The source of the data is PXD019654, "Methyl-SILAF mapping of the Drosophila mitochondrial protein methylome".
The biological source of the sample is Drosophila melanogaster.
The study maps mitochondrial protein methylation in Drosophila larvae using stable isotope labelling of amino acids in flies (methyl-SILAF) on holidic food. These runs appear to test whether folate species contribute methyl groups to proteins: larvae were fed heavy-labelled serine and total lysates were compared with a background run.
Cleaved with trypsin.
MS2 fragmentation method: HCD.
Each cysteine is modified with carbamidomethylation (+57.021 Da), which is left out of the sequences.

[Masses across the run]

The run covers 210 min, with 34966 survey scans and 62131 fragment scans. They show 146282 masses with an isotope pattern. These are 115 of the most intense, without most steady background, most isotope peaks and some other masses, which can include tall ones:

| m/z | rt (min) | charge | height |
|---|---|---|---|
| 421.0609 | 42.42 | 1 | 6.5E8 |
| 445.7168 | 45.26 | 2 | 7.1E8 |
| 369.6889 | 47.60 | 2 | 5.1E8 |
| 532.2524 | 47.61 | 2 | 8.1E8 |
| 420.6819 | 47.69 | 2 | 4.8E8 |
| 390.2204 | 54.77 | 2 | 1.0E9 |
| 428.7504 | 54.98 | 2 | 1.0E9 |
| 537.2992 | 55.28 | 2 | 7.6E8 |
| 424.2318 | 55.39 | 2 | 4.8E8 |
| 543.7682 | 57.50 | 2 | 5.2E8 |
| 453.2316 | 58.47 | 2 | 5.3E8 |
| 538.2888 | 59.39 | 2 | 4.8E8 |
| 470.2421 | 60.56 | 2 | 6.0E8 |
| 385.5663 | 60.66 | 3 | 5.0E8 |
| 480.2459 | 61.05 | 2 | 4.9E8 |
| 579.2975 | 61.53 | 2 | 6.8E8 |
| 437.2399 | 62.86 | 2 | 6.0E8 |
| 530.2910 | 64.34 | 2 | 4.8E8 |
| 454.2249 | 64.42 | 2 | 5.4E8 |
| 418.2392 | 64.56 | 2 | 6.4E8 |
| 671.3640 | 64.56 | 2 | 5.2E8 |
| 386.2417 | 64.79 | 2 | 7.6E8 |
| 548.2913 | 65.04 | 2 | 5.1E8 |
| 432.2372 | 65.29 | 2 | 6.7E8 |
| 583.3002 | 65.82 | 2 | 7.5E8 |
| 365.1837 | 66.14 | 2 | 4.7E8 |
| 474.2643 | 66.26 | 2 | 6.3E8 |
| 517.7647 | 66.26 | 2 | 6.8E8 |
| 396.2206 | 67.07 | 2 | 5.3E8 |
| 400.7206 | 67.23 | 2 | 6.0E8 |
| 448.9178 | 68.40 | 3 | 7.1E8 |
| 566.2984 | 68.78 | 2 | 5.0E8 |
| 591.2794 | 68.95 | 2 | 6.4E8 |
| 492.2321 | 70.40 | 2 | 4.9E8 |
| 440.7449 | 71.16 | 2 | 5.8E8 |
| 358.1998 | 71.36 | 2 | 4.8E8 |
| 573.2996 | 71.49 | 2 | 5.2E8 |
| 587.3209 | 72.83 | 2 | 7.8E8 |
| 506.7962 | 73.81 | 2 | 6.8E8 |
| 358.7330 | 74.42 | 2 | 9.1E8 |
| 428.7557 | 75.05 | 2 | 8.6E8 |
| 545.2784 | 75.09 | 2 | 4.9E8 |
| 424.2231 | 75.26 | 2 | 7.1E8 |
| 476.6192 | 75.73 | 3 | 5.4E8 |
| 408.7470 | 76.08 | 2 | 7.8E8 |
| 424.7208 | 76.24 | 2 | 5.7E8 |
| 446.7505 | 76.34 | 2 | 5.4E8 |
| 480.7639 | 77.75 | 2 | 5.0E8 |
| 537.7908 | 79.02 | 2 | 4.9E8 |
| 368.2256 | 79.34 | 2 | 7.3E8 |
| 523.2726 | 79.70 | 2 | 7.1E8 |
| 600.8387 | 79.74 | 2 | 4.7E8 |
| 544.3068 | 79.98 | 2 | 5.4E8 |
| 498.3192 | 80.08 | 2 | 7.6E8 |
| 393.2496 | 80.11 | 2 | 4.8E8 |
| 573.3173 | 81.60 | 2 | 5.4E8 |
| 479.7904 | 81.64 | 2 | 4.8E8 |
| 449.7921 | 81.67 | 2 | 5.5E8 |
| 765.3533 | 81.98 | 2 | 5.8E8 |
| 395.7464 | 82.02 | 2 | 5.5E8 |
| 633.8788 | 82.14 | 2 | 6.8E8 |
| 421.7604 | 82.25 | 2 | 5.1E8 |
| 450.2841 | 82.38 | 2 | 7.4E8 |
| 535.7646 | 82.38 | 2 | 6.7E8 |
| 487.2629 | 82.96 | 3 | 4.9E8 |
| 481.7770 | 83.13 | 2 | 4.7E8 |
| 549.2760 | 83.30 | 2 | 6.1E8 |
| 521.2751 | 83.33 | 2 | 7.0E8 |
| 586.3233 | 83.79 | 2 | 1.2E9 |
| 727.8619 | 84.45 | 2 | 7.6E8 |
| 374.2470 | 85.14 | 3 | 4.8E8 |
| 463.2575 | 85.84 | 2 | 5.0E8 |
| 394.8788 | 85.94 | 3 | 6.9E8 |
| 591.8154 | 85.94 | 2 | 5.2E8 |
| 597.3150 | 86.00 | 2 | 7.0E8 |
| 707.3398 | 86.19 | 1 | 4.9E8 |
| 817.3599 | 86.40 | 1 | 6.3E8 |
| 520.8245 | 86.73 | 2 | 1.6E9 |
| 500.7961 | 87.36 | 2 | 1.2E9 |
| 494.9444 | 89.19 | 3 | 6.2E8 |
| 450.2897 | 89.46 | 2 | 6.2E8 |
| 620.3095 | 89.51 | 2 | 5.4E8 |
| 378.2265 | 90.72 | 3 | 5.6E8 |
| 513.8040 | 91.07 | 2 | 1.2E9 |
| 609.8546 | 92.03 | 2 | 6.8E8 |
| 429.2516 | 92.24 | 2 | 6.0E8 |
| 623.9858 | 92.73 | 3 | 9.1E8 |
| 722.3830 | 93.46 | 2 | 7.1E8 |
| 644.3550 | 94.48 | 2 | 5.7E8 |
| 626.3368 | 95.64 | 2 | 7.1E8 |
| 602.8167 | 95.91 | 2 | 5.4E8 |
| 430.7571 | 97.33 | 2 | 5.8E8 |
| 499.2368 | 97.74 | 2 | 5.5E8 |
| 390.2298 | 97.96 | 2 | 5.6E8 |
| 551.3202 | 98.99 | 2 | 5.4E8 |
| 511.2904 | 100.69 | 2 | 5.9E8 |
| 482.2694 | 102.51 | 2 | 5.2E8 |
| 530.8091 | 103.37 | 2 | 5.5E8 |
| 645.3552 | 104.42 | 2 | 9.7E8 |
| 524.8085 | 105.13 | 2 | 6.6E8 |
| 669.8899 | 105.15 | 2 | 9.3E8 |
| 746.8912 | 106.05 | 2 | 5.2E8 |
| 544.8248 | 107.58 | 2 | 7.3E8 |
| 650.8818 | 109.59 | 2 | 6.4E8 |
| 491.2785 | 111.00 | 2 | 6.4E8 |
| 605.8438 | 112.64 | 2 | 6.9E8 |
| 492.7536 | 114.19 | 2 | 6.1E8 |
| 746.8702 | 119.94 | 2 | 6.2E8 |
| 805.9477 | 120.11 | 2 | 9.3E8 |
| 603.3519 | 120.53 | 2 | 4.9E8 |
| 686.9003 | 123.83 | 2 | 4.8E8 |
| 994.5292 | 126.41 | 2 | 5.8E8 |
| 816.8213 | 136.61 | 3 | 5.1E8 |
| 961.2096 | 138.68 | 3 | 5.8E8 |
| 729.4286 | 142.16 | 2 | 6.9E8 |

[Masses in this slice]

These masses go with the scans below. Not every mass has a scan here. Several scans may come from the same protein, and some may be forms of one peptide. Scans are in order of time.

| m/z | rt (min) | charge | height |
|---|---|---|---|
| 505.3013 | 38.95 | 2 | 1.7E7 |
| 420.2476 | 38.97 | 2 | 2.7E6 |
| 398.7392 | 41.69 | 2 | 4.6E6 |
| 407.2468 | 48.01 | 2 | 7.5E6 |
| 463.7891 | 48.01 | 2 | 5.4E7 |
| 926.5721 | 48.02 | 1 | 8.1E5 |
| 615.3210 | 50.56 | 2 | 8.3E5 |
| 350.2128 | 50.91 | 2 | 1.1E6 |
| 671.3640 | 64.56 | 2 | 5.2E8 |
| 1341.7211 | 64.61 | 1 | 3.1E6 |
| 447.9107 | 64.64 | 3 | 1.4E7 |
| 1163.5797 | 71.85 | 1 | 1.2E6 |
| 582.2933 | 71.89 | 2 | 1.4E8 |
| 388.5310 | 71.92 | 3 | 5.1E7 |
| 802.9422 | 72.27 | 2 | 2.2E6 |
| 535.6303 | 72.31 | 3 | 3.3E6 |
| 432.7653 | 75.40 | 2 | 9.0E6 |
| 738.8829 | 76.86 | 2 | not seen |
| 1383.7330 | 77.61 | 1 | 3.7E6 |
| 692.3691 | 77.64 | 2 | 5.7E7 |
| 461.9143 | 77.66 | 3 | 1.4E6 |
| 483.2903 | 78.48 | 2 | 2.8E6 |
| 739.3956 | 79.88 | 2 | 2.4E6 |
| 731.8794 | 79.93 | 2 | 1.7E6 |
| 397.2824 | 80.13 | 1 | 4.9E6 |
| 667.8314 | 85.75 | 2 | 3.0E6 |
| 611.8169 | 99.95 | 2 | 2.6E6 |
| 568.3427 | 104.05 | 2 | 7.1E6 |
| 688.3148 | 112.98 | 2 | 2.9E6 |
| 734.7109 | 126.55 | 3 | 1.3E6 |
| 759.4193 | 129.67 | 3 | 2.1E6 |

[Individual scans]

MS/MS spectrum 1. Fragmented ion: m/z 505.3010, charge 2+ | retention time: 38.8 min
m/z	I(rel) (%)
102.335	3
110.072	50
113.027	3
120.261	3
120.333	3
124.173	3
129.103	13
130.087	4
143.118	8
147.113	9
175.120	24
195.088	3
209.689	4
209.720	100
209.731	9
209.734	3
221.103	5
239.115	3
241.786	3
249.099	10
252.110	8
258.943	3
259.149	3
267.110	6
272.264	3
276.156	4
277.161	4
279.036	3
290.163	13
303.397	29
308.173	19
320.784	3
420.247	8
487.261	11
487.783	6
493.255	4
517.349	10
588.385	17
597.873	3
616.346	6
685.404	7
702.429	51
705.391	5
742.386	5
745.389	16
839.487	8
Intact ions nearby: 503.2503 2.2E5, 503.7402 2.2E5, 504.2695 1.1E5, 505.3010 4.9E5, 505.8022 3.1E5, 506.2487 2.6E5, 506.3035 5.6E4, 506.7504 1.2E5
Peak assignments:
ion	m/z
y1	175.120
y4	517.349
y5	588.385
y6	702.429
y7	839.487
y7++	420.247
b3	308.173
b5	493.255
y6-NH3	685.404
b3-H2O	290.163
a2	143.118
internal HN	252.110
imm(H)	110.072
Ranking:
  GLHNATIKR - 0.99

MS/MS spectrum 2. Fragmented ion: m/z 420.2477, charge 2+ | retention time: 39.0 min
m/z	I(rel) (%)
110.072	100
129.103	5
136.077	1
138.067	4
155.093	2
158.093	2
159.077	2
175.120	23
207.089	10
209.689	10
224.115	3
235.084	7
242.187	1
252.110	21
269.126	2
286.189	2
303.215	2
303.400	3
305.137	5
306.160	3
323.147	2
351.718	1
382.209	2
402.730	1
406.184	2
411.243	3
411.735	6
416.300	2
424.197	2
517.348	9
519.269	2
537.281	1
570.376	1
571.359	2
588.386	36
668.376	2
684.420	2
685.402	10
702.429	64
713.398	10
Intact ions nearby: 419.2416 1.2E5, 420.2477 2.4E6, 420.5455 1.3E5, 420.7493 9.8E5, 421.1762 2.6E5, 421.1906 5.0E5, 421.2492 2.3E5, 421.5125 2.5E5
Relative to scan 1, this peptide measures about 170.11 Da lighter. The two peak together, so the shorter may have broken off the longer in the ion source. Shared peaks include that scan's y1, y4, y5 and y6. Shifted by that mass: scan 1's b5 to 323.147 (b3 here).
Peak assignments:
ion	m/z
y1	175.120
y2	303.215
y3	416.300
y4	517.348
y5	588.386
y6	702.429
y6++	351.718
b2	252.110
b3	323.147
b4	424.197
b5	537.281
y1-NH3	158.093
y2-NH3	286.189
y5-H2O	570.376
y5-NH3	571.359
y6-H2O	684.420
y6-NH3	685.402
b2-NH3	235.084
b3-H2O	305.137
b4-H2O	406.184
b5-H2O	519.269
a2	224.115
parent-H2O++	411.243
parent-NH3++	411.735
internal IK	242.187
imm(H)	110.072
Ranking:
  HNATIKR - 0.99

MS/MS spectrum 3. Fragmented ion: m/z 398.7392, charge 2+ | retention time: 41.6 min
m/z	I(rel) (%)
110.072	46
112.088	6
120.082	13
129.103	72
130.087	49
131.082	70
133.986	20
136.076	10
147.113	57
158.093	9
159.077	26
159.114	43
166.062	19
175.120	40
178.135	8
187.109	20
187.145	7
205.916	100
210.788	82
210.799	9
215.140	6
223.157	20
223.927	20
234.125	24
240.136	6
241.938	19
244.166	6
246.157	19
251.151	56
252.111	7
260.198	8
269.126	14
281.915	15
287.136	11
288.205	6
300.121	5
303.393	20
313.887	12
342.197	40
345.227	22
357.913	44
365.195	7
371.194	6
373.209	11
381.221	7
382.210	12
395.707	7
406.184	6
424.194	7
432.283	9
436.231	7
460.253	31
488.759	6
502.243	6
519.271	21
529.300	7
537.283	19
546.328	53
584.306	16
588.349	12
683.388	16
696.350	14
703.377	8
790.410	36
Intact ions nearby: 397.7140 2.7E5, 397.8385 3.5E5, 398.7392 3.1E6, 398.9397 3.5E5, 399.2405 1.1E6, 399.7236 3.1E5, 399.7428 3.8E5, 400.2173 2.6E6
Peak assignments:
ion	m/z
y1	147.113
y2	260.198
y4	432.283
y5	546.328
y6	683.388
y6++	342.197
b2	251.151
b3	365.195
b4	436.231
b5	537.283
y1-H2O	129.103
y1-NH3	130.087
y5-NH3	529.300
b5-H2O	519.271
a2	223.157
internal NAT-H2O	269.126
internal NAT	287.136
internal HNAT	424.194
imm(H)	110.072
Ranking:
  LHNATIK - 0.99

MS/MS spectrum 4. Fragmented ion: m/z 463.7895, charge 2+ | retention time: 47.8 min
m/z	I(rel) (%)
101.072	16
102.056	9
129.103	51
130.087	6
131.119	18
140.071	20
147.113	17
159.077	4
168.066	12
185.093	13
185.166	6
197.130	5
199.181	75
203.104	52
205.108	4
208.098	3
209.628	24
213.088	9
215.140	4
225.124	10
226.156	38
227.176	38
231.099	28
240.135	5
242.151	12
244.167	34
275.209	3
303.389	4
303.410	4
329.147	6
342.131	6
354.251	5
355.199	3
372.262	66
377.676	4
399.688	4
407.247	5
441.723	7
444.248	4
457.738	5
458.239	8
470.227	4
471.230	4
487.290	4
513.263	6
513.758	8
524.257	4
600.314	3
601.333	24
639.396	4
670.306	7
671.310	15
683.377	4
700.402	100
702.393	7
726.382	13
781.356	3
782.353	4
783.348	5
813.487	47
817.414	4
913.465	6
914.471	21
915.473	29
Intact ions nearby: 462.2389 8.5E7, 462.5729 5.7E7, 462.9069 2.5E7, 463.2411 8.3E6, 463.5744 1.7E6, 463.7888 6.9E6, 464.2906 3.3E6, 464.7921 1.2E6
Peak assignments:
ion	m/z
y1	147.113
y2	275.209
y3	372.262
y4	487.290
y5	601.333
y6	700.402
y7	813.487
y7++	407.247
b2	227.176
y1-H2O	129.103
y1-NH3	130.087
y3-H2O	354.251
y6-NH3	683.377
a2	199.181
internal DP-CO	185.093
internal DP	213.088
internal PK	226.156
internal VND	329.147
Ranking:
  ILVNDPKK - 0.99

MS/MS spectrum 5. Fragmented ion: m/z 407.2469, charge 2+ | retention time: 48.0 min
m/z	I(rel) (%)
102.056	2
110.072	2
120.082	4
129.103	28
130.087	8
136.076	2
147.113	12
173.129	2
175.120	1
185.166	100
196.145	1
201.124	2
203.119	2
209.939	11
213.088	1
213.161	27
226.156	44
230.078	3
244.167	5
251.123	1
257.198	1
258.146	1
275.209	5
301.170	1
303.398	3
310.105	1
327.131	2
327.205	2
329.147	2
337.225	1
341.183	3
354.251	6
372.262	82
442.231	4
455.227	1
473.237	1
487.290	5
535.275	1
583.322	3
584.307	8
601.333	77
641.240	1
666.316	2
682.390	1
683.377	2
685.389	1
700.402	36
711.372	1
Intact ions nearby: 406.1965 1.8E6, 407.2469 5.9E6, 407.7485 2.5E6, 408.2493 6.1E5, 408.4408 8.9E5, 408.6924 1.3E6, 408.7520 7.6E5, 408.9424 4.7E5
Against scan 4, the neutral mass is about 113.09 Da lighter. The two peak together, so the shorter may have broken off the longer in the ion source. The peaks in common include that scan's y1, y2, y3, y4, y5 and y6.
Peak assignments:
ion	m/z
y1	147.113
y2	275.209
y3	372.262
y4	487.290
y5	601.333
y5++	301.170
y6	700.402
b2	213.161
b3	327.205
b4	442.231
y1-H2O	129.103
y1-NH3	130.087
y2-H2O	257.198
y3-H2O	354.251
y5-H2O	583.322
y5-NH3	584.307
y6-H2O	682.390
y6-NH3	683.377
a2	185.166
internal DP	213.088
internal PK	226.156
internal ND	230.078
internal NDP	327.131
internal VND	329.147
internal DPK	341.183
internal NDPK	455.227
Ranking:
  LVNDPKK - 0.99

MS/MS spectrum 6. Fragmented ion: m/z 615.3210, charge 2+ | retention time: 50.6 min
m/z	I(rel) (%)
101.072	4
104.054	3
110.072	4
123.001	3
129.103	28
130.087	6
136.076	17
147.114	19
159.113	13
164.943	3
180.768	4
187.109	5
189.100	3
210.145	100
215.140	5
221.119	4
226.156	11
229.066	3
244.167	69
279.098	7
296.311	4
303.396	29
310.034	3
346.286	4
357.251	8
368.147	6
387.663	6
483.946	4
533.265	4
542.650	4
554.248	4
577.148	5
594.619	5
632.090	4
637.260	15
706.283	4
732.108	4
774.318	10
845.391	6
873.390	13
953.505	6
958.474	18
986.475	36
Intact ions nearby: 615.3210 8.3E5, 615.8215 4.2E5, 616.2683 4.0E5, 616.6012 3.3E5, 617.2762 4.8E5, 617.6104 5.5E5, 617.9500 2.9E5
Peak assignments:
ion	m/z
y1	147.114
y2	244.167
y3	357.251
b5	637.260
b6	774.318
b6++	387.663
b7	873.390
b8	986.475
y1-H2O	129.103
y1-NH3	130.087
y2-H2O	226.156
b9-H2O++	533.265
a7	845.391
a8	958.474
imm(H)	110.072
imm(Y)	136.076
Ranking:
  YRDSDHVLPK - 0.98

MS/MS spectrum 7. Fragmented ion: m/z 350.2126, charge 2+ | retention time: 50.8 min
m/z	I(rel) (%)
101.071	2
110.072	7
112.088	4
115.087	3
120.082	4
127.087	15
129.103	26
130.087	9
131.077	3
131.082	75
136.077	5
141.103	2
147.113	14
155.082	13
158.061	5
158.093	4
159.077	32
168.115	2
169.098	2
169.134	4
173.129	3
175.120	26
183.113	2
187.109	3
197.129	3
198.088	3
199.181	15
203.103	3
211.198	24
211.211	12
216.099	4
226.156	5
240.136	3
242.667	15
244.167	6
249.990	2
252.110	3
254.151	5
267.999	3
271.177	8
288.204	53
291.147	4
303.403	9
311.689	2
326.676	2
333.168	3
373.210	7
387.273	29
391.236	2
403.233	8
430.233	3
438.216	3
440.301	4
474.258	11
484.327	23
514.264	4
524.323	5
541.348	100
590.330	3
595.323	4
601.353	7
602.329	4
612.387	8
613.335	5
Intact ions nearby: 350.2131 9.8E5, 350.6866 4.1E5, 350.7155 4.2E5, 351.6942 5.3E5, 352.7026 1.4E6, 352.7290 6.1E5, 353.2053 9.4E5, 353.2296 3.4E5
Peak assignments:
ion	m/z
y1	175.120
y2	288.204
y3	387.273
y4	484.327
y4++	242.667
y5	541.348
y5++	271.177
y6	612.387
b2	159.077
b3	216.099
y1-NH3	158.093
y5-NH3	524.323
b3-H2O	198.088
a2	131.082
internal GP-CO	127.087
internal GP	155.082
internal PV-CO	169.134
internal PV	197.129
internal GPV	254.151
imm(R-NH3)	112.088
Ranking:
  SAGPVLR - 0.99

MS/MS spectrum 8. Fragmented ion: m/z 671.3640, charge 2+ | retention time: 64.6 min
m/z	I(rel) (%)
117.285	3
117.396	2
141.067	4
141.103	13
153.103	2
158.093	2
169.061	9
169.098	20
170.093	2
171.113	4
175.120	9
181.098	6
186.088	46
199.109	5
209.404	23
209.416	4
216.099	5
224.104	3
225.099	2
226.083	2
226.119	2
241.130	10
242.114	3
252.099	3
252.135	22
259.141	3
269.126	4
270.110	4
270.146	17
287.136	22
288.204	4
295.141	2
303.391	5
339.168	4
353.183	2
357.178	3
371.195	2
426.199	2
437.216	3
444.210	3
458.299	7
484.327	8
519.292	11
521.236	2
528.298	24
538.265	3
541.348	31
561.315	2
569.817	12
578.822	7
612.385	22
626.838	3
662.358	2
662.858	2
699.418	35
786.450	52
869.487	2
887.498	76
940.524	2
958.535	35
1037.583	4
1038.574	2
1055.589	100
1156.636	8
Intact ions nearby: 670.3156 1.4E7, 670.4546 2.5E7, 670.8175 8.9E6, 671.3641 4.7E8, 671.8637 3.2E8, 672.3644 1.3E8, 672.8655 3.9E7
Compared with scan 7, this peptide measures about 642.30 Da heavier. Shared peaks include that scan's y1, y2, y4, y5 and y6.
Peak assignments:
ion	m/z
y1	175.120
y2	288.204
y4	484.327
y5	541.348
y6	612.385
y7	699.418
y8	786.450
y9	887.498
y10	958.535
y11	1055.589
y11++	528.298
y12	1156.636
y12++	578.822
b2	186.088
b3	287.136
y9-H2O	869.487
y10-H2O	940.524
y11-H2O	1037.583
y11-H2O++	519.292
y12-H2O++	569.817
y13-H2O++	626.838
b2-NH3	169.061
b3-H2O	269.126
b3-NH3	270.110
b5-H2O	437.216
b6-H2O	538.265
a2	158.093
a3	259.141
parent-H2O++	662.358
internal PA-CO	141.103
internal PA	169.098
internal TP-CO	171.113
internal TP-H2O	181.098
internal TP	199.109
internal NT	216.099
internal AGP	226.119
internal TPA-H2O	252.135
internal TPA	270.146
internal PATS	357.178
internal TPAT	371.195
internal PATSS	444.210
parent-H2O++ isotope	662.858
Ranking:
  ANTPATSSAGPVLR - 0.99

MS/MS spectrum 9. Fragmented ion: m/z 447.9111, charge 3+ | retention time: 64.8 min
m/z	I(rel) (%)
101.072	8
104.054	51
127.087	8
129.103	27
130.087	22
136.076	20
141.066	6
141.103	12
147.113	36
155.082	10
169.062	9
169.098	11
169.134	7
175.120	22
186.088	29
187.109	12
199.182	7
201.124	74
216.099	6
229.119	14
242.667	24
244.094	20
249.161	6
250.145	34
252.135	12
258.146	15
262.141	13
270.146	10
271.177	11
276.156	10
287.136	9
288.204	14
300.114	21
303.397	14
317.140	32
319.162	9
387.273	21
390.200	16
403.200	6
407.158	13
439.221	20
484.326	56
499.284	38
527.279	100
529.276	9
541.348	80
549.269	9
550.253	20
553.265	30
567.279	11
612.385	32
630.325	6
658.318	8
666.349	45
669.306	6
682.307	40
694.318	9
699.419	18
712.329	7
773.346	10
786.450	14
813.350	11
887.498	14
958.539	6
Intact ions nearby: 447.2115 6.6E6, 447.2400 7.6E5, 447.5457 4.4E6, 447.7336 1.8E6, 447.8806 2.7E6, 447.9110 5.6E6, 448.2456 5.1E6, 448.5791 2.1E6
The same neutral mass as scan 8, in a different charge state and at about the same time. Shared peaks include that scan's y2, y4, y5, y6, y7, y8, y9 and y10.
Peak assignments:
ion	m/z
y1	175.120
y2	288.204
y3	387.273
y4	484.326
y4++	242.667
y5	541.348
y5++	271.177
y6	612.385
y7	699.419
y8	786.450
y9	887.498
y10	958.539
b2	186.088
b3	287.136
b2-NH3	169.062
b8-H2O	712.329
internal SAG	216.099
internal TPA-H2O	252.135
internal TPA	270.146
Ranking:
  ANTPATSSAGPVLR - 0.99
Probable second peptide in the scan: CRPLMDQYEK, charge 3, m/z 447.21; its peaks: y1 147.113, y2 276.156, b2 317.140, y3 439.221, b4 527.279, y4 567.279, b5 658.318, y5 682.307, b6 773.346, y6 813.350

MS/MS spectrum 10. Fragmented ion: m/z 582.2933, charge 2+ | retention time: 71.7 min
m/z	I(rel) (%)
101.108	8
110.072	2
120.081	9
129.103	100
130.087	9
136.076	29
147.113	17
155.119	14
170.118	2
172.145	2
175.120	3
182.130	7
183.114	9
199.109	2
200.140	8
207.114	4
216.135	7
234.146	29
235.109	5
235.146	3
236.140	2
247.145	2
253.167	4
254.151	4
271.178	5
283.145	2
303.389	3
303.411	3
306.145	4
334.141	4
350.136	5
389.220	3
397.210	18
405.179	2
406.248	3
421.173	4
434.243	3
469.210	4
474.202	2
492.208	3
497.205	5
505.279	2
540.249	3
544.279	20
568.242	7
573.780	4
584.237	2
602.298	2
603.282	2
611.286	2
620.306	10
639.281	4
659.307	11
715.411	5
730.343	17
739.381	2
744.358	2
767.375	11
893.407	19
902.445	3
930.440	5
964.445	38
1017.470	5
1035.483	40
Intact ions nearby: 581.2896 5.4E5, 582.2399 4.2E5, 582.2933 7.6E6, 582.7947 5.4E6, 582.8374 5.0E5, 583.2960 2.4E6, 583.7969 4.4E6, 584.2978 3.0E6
Peak assignments:
ion	m/z
y1	147.113
y2	234.146
y3	397.210
y4	544.279
y5	659.307
y6	730.343
y7	893.407
y8	964.445
y9	1035.483
b2	200.140
b3	271.178
b4	434.243
b5	505.279
b6	620.306
b7	767.375
b8	930.440
b9	1017.470
y1-H2O	129.103
y1-NH3	130.087
y2-H2O	216.135
b2-H2O	182.130
b2-NH3	183.114
b3-H2O	253.167
b3-NH3	254.151
b6-H2O	602.298
b6-NH3	603.282
a1	101.108
a2	172.145
a4	406.248
a7	739.381
a8	902.445
parent-NH3++	573.780
internal AY-CO	207.114
internal AY	235.109
internal AAY	306.145
internal ADF	334.141
internal YAD	350.136
internal AYAD	421.173
internal YADF	497.205
imm(F)	120.081
imm(Y)	136.076
Ranking:
  KAAYADFYSK - 0.99

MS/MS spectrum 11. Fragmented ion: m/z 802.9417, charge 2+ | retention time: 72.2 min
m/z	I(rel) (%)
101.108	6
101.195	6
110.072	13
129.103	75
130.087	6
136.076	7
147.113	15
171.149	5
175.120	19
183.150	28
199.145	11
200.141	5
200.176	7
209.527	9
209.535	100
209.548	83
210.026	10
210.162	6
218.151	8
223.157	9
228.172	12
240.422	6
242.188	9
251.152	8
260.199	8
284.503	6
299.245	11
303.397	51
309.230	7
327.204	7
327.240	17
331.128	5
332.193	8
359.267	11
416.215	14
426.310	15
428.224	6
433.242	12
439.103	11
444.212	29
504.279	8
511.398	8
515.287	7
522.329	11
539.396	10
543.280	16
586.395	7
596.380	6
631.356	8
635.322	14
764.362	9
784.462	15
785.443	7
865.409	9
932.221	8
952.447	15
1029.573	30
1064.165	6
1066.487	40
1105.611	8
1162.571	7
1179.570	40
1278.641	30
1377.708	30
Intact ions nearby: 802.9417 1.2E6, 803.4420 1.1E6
Peak assignments:
ion	m/z
y1	147.113
y2	218.151
y3	332.193
y4	433.242
y5	504.279
y6	635.322
y7	764.362
y8	865.409
y9	952.447
y10	1066.487
y11	1179.570
y12	1278.641
y13	1377.708
b2	228.172
b3	327.240
b4	426.310
b5	539.396
y1-H2O	129.103
y1-NH3	130.087
y2-H2O	200.141
y4-NH3	416.215
b2-H2O	210.162
b3-H2O	309.230
a1	101.108
a2	200.176
a3	299.245
a5	511.398
internal VLN	327.204
Ranking:
  KVVVLNSTEMATNAK - 0.99

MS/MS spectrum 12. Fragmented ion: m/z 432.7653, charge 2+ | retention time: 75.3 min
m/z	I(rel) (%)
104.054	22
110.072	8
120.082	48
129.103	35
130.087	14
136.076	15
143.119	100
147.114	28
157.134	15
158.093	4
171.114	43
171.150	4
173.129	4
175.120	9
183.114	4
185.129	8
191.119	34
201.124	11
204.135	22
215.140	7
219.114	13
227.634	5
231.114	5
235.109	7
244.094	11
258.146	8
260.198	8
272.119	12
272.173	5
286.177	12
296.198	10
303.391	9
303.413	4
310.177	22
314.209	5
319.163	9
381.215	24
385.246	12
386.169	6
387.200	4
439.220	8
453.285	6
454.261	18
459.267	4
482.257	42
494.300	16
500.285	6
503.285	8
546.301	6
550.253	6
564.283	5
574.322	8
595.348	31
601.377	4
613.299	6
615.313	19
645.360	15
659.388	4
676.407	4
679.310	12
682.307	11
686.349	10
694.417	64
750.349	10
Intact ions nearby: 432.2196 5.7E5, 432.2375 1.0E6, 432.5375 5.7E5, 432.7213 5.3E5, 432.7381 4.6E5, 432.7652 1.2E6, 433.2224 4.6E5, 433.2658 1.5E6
Peak assignments:
ion	m/z
y1	147.114
y2	310.177
y3	381.215
y4	494.300
y5	595.348
y6	694.417
b2	171.114
y1-H2O	129.103
y1-NH3	130.087
y6-H2O	676.407
a2	143.119
internal TIA	286.177
internal VTI-H2O	296.198
internal VTI	314.209
internal VTIA	385.246
imm(Y)	136.076
Ranking:
  AVVTIAYK - 0.99

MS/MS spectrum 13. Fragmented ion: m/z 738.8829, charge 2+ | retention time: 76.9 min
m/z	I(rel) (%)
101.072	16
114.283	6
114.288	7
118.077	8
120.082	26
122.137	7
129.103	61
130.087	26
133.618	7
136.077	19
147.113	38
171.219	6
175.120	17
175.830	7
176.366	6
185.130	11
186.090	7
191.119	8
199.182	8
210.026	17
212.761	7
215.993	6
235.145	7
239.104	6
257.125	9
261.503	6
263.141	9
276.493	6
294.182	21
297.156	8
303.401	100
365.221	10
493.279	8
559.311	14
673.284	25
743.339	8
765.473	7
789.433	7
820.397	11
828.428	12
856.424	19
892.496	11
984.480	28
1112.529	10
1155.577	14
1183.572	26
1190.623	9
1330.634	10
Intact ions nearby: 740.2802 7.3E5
Peak assignments:
ion	m/z
y1	147.113
y2	294.182
y3	365.221
y4	493.279
b6	743.339
b7	856.424
b8	984.480
b9	1112.529
b10	1183.572
b11	1330.634
y1-H2O	129.103
y1-NH3	130.087
a7	828.428
a10	1155.577
imm(Q)	101.072
imm(F)	120.082
Ranking:
  LDRDENIQQAFK - 0.99

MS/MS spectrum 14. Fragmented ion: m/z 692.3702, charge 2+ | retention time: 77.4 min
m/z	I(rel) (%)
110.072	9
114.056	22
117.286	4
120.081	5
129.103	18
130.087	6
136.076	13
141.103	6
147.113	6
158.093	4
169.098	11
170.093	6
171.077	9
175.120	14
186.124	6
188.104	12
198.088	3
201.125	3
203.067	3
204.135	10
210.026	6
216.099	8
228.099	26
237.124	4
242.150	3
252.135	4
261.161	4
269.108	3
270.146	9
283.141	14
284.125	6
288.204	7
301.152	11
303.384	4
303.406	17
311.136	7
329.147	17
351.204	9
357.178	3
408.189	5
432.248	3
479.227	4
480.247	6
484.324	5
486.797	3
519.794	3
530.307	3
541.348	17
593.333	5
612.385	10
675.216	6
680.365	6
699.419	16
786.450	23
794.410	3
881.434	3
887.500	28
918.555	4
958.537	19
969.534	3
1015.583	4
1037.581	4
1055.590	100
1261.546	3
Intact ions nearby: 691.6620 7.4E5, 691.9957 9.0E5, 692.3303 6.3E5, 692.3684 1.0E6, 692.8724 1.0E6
Relative to scan 8, the neutral mass is about 42.01 Da heavier. The peaks in common include scan 8's y4, y5, y6, y7, y8, y9, y10 and y11. Shifted by that mass: scan 8's b2 to 228.099, b3 to 329.147.
Peak assignments:
ion	m/z
y1	175.120
y2	288.204
y4	484.324
y5	541.348
y6	612.385
y7	699.419
y8	786.450
y9	887.500
y10	958.537
y11	1055.590
b1	114.056
b2	228.099
b3	329.147
y1-NH3	158.093
y11-H2O	1037.581
b3-H2O	311.136
b4-H2O	408.189
b5-H2O	479.227
a3	301.152
internal PA-CO	141.103
internal PA	169.098
internal NT-CO	188.104
internal NT-H2O	198.088
internal NT	216.099
internal TPA-H2O	252.135
internal TPA	270.146
internal PATS	357.178
Ranking:
  (ac)-ANTPATSSAGPVLR - 0.99

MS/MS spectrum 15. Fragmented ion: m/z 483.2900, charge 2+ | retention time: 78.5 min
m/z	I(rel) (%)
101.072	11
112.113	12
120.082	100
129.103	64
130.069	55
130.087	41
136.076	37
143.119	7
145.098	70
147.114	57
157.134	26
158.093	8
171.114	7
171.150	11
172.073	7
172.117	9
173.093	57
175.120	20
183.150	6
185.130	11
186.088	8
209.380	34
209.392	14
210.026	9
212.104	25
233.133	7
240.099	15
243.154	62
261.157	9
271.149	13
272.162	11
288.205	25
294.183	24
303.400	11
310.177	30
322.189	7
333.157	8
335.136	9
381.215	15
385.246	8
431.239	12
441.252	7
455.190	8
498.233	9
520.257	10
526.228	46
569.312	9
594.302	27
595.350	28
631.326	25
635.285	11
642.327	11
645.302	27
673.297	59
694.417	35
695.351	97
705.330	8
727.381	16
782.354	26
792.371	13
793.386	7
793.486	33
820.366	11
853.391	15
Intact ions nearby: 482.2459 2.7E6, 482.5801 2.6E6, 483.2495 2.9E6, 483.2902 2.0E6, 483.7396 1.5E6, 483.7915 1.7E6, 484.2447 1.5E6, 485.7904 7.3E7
Compared with scan 12, this peptide measures about 101.05 Da heavier. Shared peaks include that scan's y1, y2, y3, y5 and y6. Moved by the same mass: scan 12's b2 to 272.162 (b3 here).
Peak assignments:
ion	m/z
y1	147.114
y2	310.177
y3	381.215
y5	595.350
y6	694.417
y7	793.486
b2	173.093
b3	272.162
y1-H2O	129.103
y1-NH3	130.087
a2	145.098
internal VTIA	385.246
imm(Y)	136.076
Ranking:
  TAVVTIAYK - 0.99

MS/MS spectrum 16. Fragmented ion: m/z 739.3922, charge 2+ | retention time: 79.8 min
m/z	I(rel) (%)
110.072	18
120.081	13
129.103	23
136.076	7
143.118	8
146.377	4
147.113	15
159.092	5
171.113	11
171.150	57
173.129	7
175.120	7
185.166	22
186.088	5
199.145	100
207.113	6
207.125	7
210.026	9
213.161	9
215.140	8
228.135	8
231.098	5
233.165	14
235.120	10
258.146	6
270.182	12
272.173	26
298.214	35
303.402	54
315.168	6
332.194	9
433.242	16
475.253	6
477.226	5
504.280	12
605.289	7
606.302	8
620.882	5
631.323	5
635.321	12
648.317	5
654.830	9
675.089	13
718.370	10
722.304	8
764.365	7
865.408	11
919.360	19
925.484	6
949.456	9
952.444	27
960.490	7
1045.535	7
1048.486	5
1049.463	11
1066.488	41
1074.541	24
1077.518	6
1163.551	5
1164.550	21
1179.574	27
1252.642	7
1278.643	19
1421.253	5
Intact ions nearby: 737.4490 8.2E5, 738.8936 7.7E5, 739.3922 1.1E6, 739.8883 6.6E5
Peak assignments:
ion	m/z
y1	147.113
y3	332.194
y4	433.242
y5	504.280
y6	635.321
y7	764.365
y8	865.408
y9	952.444
y10	1066.488
y11	1179.574
y12	1278.643
b2	199.145
b3	298.214
y1-H2O	129.103
y3-NH3	315.168
y10-H2O	1048.486
y10-NH3	1049.463
a2	171.150
internal VL-CO	185.166
internal NA	186.088
internal VL	213.161
internal LN	228.135
internal TE	231.098
Ranking:
  VVVLNSTEMATNAK selected as M+1 - 0.99

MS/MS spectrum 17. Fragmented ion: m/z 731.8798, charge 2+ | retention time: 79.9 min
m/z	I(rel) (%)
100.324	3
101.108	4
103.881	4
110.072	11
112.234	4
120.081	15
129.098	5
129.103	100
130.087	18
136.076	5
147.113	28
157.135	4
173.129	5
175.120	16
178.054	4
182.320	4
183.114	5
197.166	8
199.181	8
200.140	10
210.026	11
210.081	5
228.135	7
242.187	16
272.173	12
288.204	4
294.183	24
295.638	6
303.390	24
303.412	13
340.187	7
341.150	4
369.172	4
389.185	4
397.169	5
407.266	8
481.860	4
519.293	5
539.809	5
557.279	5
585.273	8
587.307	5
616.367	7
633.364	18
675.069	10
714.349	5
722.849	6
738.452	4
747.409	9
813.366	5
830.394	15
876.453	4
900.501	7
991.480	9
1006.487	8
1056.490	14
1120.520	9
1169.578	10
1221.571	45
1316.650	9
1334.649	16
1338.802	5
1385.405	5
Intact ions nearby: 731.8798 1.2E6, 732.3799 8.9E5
Peak assignments:
ion	m/z
y1	147.113
y2	294.183
y3	407.266
y5	633.364
y6	747.409
y7	876.453
y8	991.480
y9	1120.520
y10	1221.571
y11	1334.649
b2	242.187
b5	587.307
b7	830.394
b9	1056.490
b10	1169.578
b11	1316.650
y1-H2O	129.103
y1-NH3	130.087
b7-NH3	813.366
a1	101.108
internal PEL	340.187
internal ENP	341.150
imm(F)	120.081
Ranking:
  KLTEDENPELFK - 0.99

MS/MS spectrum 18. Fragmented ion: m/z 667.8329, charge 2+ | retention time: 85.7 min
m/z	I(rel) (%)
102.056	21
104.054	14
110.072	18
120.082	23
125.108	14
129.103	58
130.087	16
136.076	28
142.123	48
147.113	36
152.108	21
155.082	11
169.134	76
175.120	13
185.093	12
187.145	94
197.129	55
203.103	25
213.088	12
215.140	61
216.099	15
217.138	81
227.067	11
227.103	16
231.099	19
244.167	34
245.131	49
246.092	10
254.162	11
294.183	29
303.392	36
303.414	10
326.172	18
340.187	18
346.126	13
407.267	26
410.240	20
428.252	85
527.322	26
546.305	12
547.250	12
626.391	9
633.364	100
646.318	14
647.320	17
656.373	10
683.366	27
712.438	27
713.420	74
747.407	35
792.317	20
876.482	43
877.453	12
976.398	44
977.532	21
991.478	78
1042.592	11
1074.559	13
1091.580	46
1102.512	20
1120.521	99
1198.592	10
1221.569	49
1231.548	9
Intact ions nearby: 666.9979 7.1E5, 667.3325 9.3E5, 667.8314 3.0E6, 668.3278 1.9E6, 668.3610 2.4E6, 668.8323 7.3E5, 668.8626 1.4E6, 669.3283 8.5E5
Against scan 17, this peptide measures about 128.09 Da lighter. Recurring here: scan 17's y1, y2, y3, y5, y6, y8, y9 and y10.
Peak assignments:
ion	m/z
y1	147.113
y2	294.183
y3	407.267
y5	633.364
y6	747.407
y8	991.478
y9	1120.521
y10	1221.569
b2	215.140
y1-H2O	129.103
y1-NH3	130.087
y9-H2O	1102.512
b2-H2O	197.129
b3-H2O	326.172
a2	187.145
internal PEL	340.187
internal TED	346.126
imm(E)	102.056
imm(F)	120.082
Ranking:
  LTEDENPELFK - 0.99
Probable second peptide in the scan: FRLEHPGGEESLVDEAGR, charge 3, m/z 666.66; its peaks: y1 175.120, b4 546.305, y5 547.250, y6 646.318, b5 683.366

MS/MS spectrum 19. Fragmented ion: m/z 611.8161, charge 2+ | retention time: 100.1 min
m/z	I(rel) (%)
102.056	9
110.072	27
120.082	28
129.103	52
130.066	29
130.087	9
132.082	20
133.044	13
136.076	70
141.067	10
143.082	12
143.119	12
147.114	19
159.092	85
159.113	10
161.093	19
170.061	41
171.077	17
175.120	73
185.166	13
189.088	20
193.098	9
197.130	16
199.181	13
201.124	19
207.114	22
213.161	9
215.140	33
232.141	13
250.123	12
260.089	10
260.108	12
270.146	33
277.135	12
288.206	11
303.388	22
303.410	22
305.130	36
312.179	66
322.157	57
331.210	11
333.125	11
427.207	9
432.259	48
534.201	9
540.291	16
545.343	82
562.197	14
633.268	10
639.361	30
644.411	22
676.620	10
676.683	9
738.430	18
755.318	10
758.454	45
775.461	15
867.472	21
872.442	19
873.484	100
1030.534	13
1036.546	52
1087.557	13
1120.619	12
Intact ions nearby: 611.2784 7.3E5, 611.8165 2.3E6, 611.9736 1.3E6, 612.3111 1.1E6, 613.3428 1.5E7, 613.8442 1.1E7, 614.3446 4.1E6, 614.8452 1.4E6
Peak assignments:
ion	m/z
y1	175.120
y2	232.141
y3	331.210
y4	432.259
y5	545.343
y6	644.411
y7	758.454
y8	873.484
y9	1036.546
b4-NH3	562.197
a2	322.157
internal VI-CO	185.166
internal IT-H2O	197.130
internal TV	201.124
internal VI	213.161
internal IT	215.140
imm(Y)	136.076
imm(W)	159.092
Ranking:
  WYDNVITVGR - 0.99
Probable second peptide in the scan: TSVLSGDSGYEVVLDHR, charge 3, m/z 611.97; its peaks: b2 189.088, y2 312.179, y3 427.207, y4 540.291, y5 639.361, y6 738.430, y7 867.472, y8 1030.534, y9 1087.557

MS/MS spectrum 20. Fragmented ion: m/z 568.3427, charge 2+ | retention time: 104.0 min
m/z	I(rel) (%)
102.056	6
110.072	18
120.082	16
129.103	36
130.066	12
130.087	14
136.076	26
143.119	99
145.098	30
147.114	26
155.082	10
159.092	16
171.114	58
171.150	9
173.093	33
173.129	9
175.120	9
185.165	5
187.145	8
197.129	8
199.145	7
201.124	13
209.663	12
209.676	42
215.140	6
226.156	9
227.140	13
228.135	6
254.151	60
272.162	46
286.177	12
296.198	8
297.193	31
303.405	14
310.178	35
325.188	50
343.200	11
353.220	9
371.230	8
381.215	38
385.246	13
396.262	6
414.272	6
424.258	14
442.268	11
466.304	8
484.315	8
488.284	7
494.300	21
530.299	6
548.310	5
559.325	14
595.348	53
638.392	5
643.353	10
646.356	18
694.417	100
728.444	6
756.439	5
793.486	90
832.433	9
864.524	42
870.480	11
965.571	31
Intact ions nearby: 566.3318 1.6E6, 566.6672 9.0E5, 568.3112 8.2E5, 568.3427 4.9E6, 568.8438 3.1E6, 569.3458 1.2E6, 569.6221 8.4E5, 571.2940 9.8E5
Relative to scan 15, this peptide measures about 170.11 Da heavier. Recurring here: that scan's y1, y2, y3, y5, y6 and y7. Moved by the same mass: scan 15's b2 to 343.200 (b4 here), b3 to 442.268 (b5 here).
Peak assignments:
ion	m/z
y1	147.114
y2	310.178
y3	381.215
y4	494.300
y5	595.348
y6	694.417
y7	793.486
y8	864.524
y9	965.571
b2	171.114
b3	272.162
b4	343.200
b5	442.268
y1-H2O	129.103
y1-NH3	130.087
b3-H2O	254.151
b4-H2O	325.188
b5-H2O	424.258
a2	143.119
a5	414.272
internal TA-CO	145.098
internal TA-H2O	155.082
internal VV-CO	171.150
internal TA	173.093
internal VT-CO	173.129
internal LT-CO	187.145
internal LT-H2O	197.129
internal VV	199.145
internal VT	201.124
internal LT	215.140
internal LTA	286.177
internal TAVV	371.230
internal LTAV	385.246
imm(Y)	136.076
Ranking:
  GLTAVVTIAYK - 0.99

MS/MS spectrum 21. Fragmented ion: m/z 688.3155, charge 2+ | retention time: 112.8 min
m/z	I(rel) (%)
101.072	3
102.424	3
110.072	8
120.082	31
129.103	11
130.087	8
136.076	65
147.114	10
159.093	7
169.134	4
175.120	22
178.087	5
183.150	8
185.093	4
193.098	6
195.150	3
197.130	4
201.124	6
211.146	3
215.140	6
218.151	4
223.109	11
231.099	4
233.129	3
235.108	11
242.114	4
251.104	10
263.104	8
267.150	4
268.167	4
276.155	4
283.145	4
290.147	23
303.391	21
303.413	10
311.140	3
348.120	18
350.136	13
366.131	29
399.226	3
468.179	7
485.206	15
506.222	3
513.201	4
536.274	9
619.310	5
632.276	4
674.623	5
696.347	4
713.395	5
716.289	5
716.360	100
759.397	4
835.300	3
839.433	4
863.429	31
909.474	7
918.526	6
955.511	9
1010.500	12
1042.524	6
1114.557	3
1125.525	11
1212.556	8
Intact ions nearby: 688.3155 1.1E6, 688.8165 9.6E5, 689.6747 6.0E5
Peak assignments:
ion	m/z
y1	175.120
y2	290.147
y4	506.222
y5	619.310
y6	716.360
y7	863.429
y8	1010.500
y9	1125.525
y10	1212.556
b2	251.104
b3	366.131
b4	513.201
b3-H2O	348.120
a2	223.109
a4	485.206
internal PI-CO	183.150
internal IT-H2O	197.130
internal PI	211.146
internal IT	215.140
internal DF-CO	235.108
internal DF	263.104
internal SDF	350.136
imm(F)	120.082
imm(Y)	136.076
Ranking:
  YSDFFPITDDR - 0.99

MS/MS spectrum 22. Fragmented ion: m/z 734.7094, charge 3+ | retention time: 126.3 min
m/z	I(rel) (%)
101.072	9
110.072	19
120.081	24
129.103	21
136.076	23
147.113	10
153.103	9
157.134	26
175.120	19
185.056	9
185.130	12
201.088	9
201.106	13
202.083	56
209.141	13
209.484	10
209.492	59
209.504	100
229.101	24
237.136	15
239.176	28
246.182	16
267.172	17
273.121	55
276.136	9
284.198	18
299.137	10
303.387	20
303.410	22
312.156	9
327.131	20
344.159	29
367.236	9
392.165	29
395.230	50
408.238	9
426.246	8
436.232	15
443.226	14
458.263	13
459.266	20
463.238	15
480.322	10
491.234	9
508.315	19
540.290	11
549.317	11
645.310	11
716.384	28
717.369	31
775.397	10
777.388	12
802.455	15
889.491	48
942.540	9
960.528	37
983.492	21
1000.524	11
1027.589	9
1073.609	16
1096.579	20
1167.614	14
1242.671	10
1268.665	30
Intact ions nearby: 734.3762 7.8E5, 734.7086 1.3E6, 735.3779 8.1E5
Peak assignments:
ion	m/z
y1	147.113
y4	426.246
y5	540.290
y9	983.492
y10	1096.579
y11	1167.614
y12	1268.665
y19++	1000.524
b2	202.083
b3	273.121
b4	344.159
b5	443.226
y1-H2O	129.103
y4-H2O	408.238
b2-NH3	185.056
b4-NH3	327.131
internal PMY	392.165
internal VPMY	491.234
imm(H)	110.072
imm(Y)	136.076
Ranking:
  SNAAVPMYVTALNTLDNHAAK selected as M+1 - 0.99

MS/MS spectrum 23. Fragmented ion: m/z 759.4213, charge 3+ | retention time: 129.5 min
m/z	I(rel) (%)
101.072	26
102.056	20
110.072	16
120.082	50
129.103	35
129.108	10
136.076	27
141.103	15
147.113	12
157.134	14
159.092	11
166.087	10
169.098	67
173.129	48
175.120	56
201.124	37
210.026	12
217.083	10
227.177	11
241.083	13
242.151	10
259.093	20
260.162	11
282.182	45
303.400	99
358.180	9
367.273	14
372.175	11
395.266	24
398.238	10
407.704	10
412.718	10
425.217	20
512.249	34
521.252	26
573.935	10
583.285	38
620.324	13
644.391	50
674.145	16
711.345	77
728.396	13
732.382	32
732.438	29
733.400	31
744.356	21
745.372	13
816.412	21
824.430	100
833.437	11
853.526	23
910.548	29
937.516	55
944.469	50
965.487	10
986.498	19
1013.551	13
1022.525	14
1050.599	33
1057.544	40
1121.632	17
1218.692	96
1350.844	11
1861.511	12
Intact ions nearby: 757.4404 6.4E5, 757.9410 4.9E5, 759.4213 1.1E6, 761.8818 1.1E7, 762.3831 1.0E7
Peak assignments:
ion	m/z
y1	175.120
y3	425.217
y4	512.249
y5	583.285
y6	711.345
y7	824.430
y7++	412.718
y8	937.516
y9	1050.599
y10	1121.632
y11	1218.692
b2	201.124
b7	745.372
b8	816.412
b9	944.469
a2	173.129
internal PA-CO	141.103
internal PA	169.098
internal TD	217.083
internal LI	227.177
internal QL	242.151
internal LPA	282.182
internal LPAL	395.266
imm(Q)	101.072
imm(E)	102.056
imm(Y)	136.076
Ranking:
  TVEKTDAAQLPALIIQASSYR selected as M+1 - 0.99

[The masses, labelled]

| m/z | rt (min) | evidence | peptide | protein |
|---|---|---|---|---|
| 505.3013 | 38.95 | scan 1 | GLHNATIKR | cype |
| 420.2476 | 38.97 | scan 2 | HNATIKR | cype |
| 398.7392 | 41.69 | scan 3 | LHNATIK | cype |
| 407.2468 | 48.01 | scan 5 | LVNDPKK | cype |
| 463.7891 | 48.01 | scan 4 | ILVNDPKK | cype |
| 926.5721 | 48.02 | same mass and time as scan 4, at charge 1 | ILVNDPKK | cype |
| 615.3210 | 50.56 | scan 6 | YRDSDHVLPK | LD45607p (Q7KTG0) |
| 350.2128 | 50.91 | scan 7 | SAGPVLR | cype |
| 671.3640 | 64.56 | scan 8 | ANTPATSSAGPVLR | cype |
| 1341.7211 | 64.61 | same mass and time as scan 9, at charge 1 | ANTPATSSAGPVLR | cype |
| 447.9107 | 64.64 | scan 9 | ANTPATSSAGPVLR | cype |
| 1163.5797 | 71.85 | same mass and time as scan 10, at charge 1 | KAAYADFYSK | cype |
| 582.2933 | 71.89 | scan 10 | KAAYADFYSK | cype |
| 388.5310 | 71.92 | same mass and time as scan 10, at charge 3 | KAAYADFYSK | cype |
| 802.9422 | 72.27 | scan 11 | KVVVLNSTEMATNAK | LD45607p (Q7KTG0) |
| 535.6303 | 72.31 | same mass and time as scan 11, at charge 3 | KVVVLNSTEMATNAK | LD45607p (Q7KTG0) |
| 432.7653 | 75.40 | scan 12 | AVVTIAYK | cype |
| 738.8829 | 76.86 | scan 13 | LDRDENIQQAFK | Timmdc1 |
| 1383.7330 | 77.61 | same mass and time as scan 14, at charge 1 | (ac)-ANTPATSSAGPVLR | cype |
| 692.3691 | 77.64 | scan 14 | (ac)-ANTPATSSAGPVLR | cype |
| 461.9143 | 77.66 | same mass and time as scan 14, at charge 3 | (ac)-ANTPATSSAGPVLR | cype |
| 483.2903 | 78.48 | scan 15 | TAVVTIAYK | cype |
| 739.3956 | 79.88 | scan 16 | VVVLNSTEMATNAK selected as M+1 | LD45607p (Q7KTG0) |
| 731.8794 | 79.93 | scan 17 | KLTEDENPELFK | Timmdc1 |
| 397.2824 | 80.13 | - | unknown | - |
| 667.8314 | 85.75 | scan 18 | LTEDENPELFK | Timmdc1 |
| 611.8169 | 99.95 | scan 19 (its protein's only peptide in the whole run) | WYDNVITVGR | LD46156p (Q8MR08) (rests on one peptide) |
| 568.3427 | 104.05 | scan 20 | GLTAVVTIAYK | cype |
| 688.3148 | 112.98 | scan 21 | YSDFFPITDDR | LD45607p (Q7KTG0) |
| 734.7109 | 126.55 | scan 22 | SNAAVPMYVTALNTLDNHAAK selected as M+1 | LD45607p (Q7KTG0) |
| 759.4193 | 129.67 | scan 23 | TVEKTDAAQLPALIIQASSYR selected as M+1 | LD45607p (Q7KTG0) |

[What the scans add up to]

- Scans 1, 2, 3, 4, 5, 7, 8, 9, 10, 12, 14, 15 and 20: 11 peptides of Cyclope, isoform A (cype, Q9VMS1). These scans cover residues 2-24 and 31-58 of its 77 residues.
- Scans 6, 11, 16, 21, 22 and 23: 6 peptides of LD45607p (CG31879, Q7KTG0). These scans cover residues 52-61, 66-76, 81-122 and 532-546 of its 570 residues.
- Scans 13, 17 and 18: 3 peptides of Complex I assembly factor TIMMDC1, mitochondrial (Timmdc1, P81928). These scans cover residues 222-245 of its 261 residues.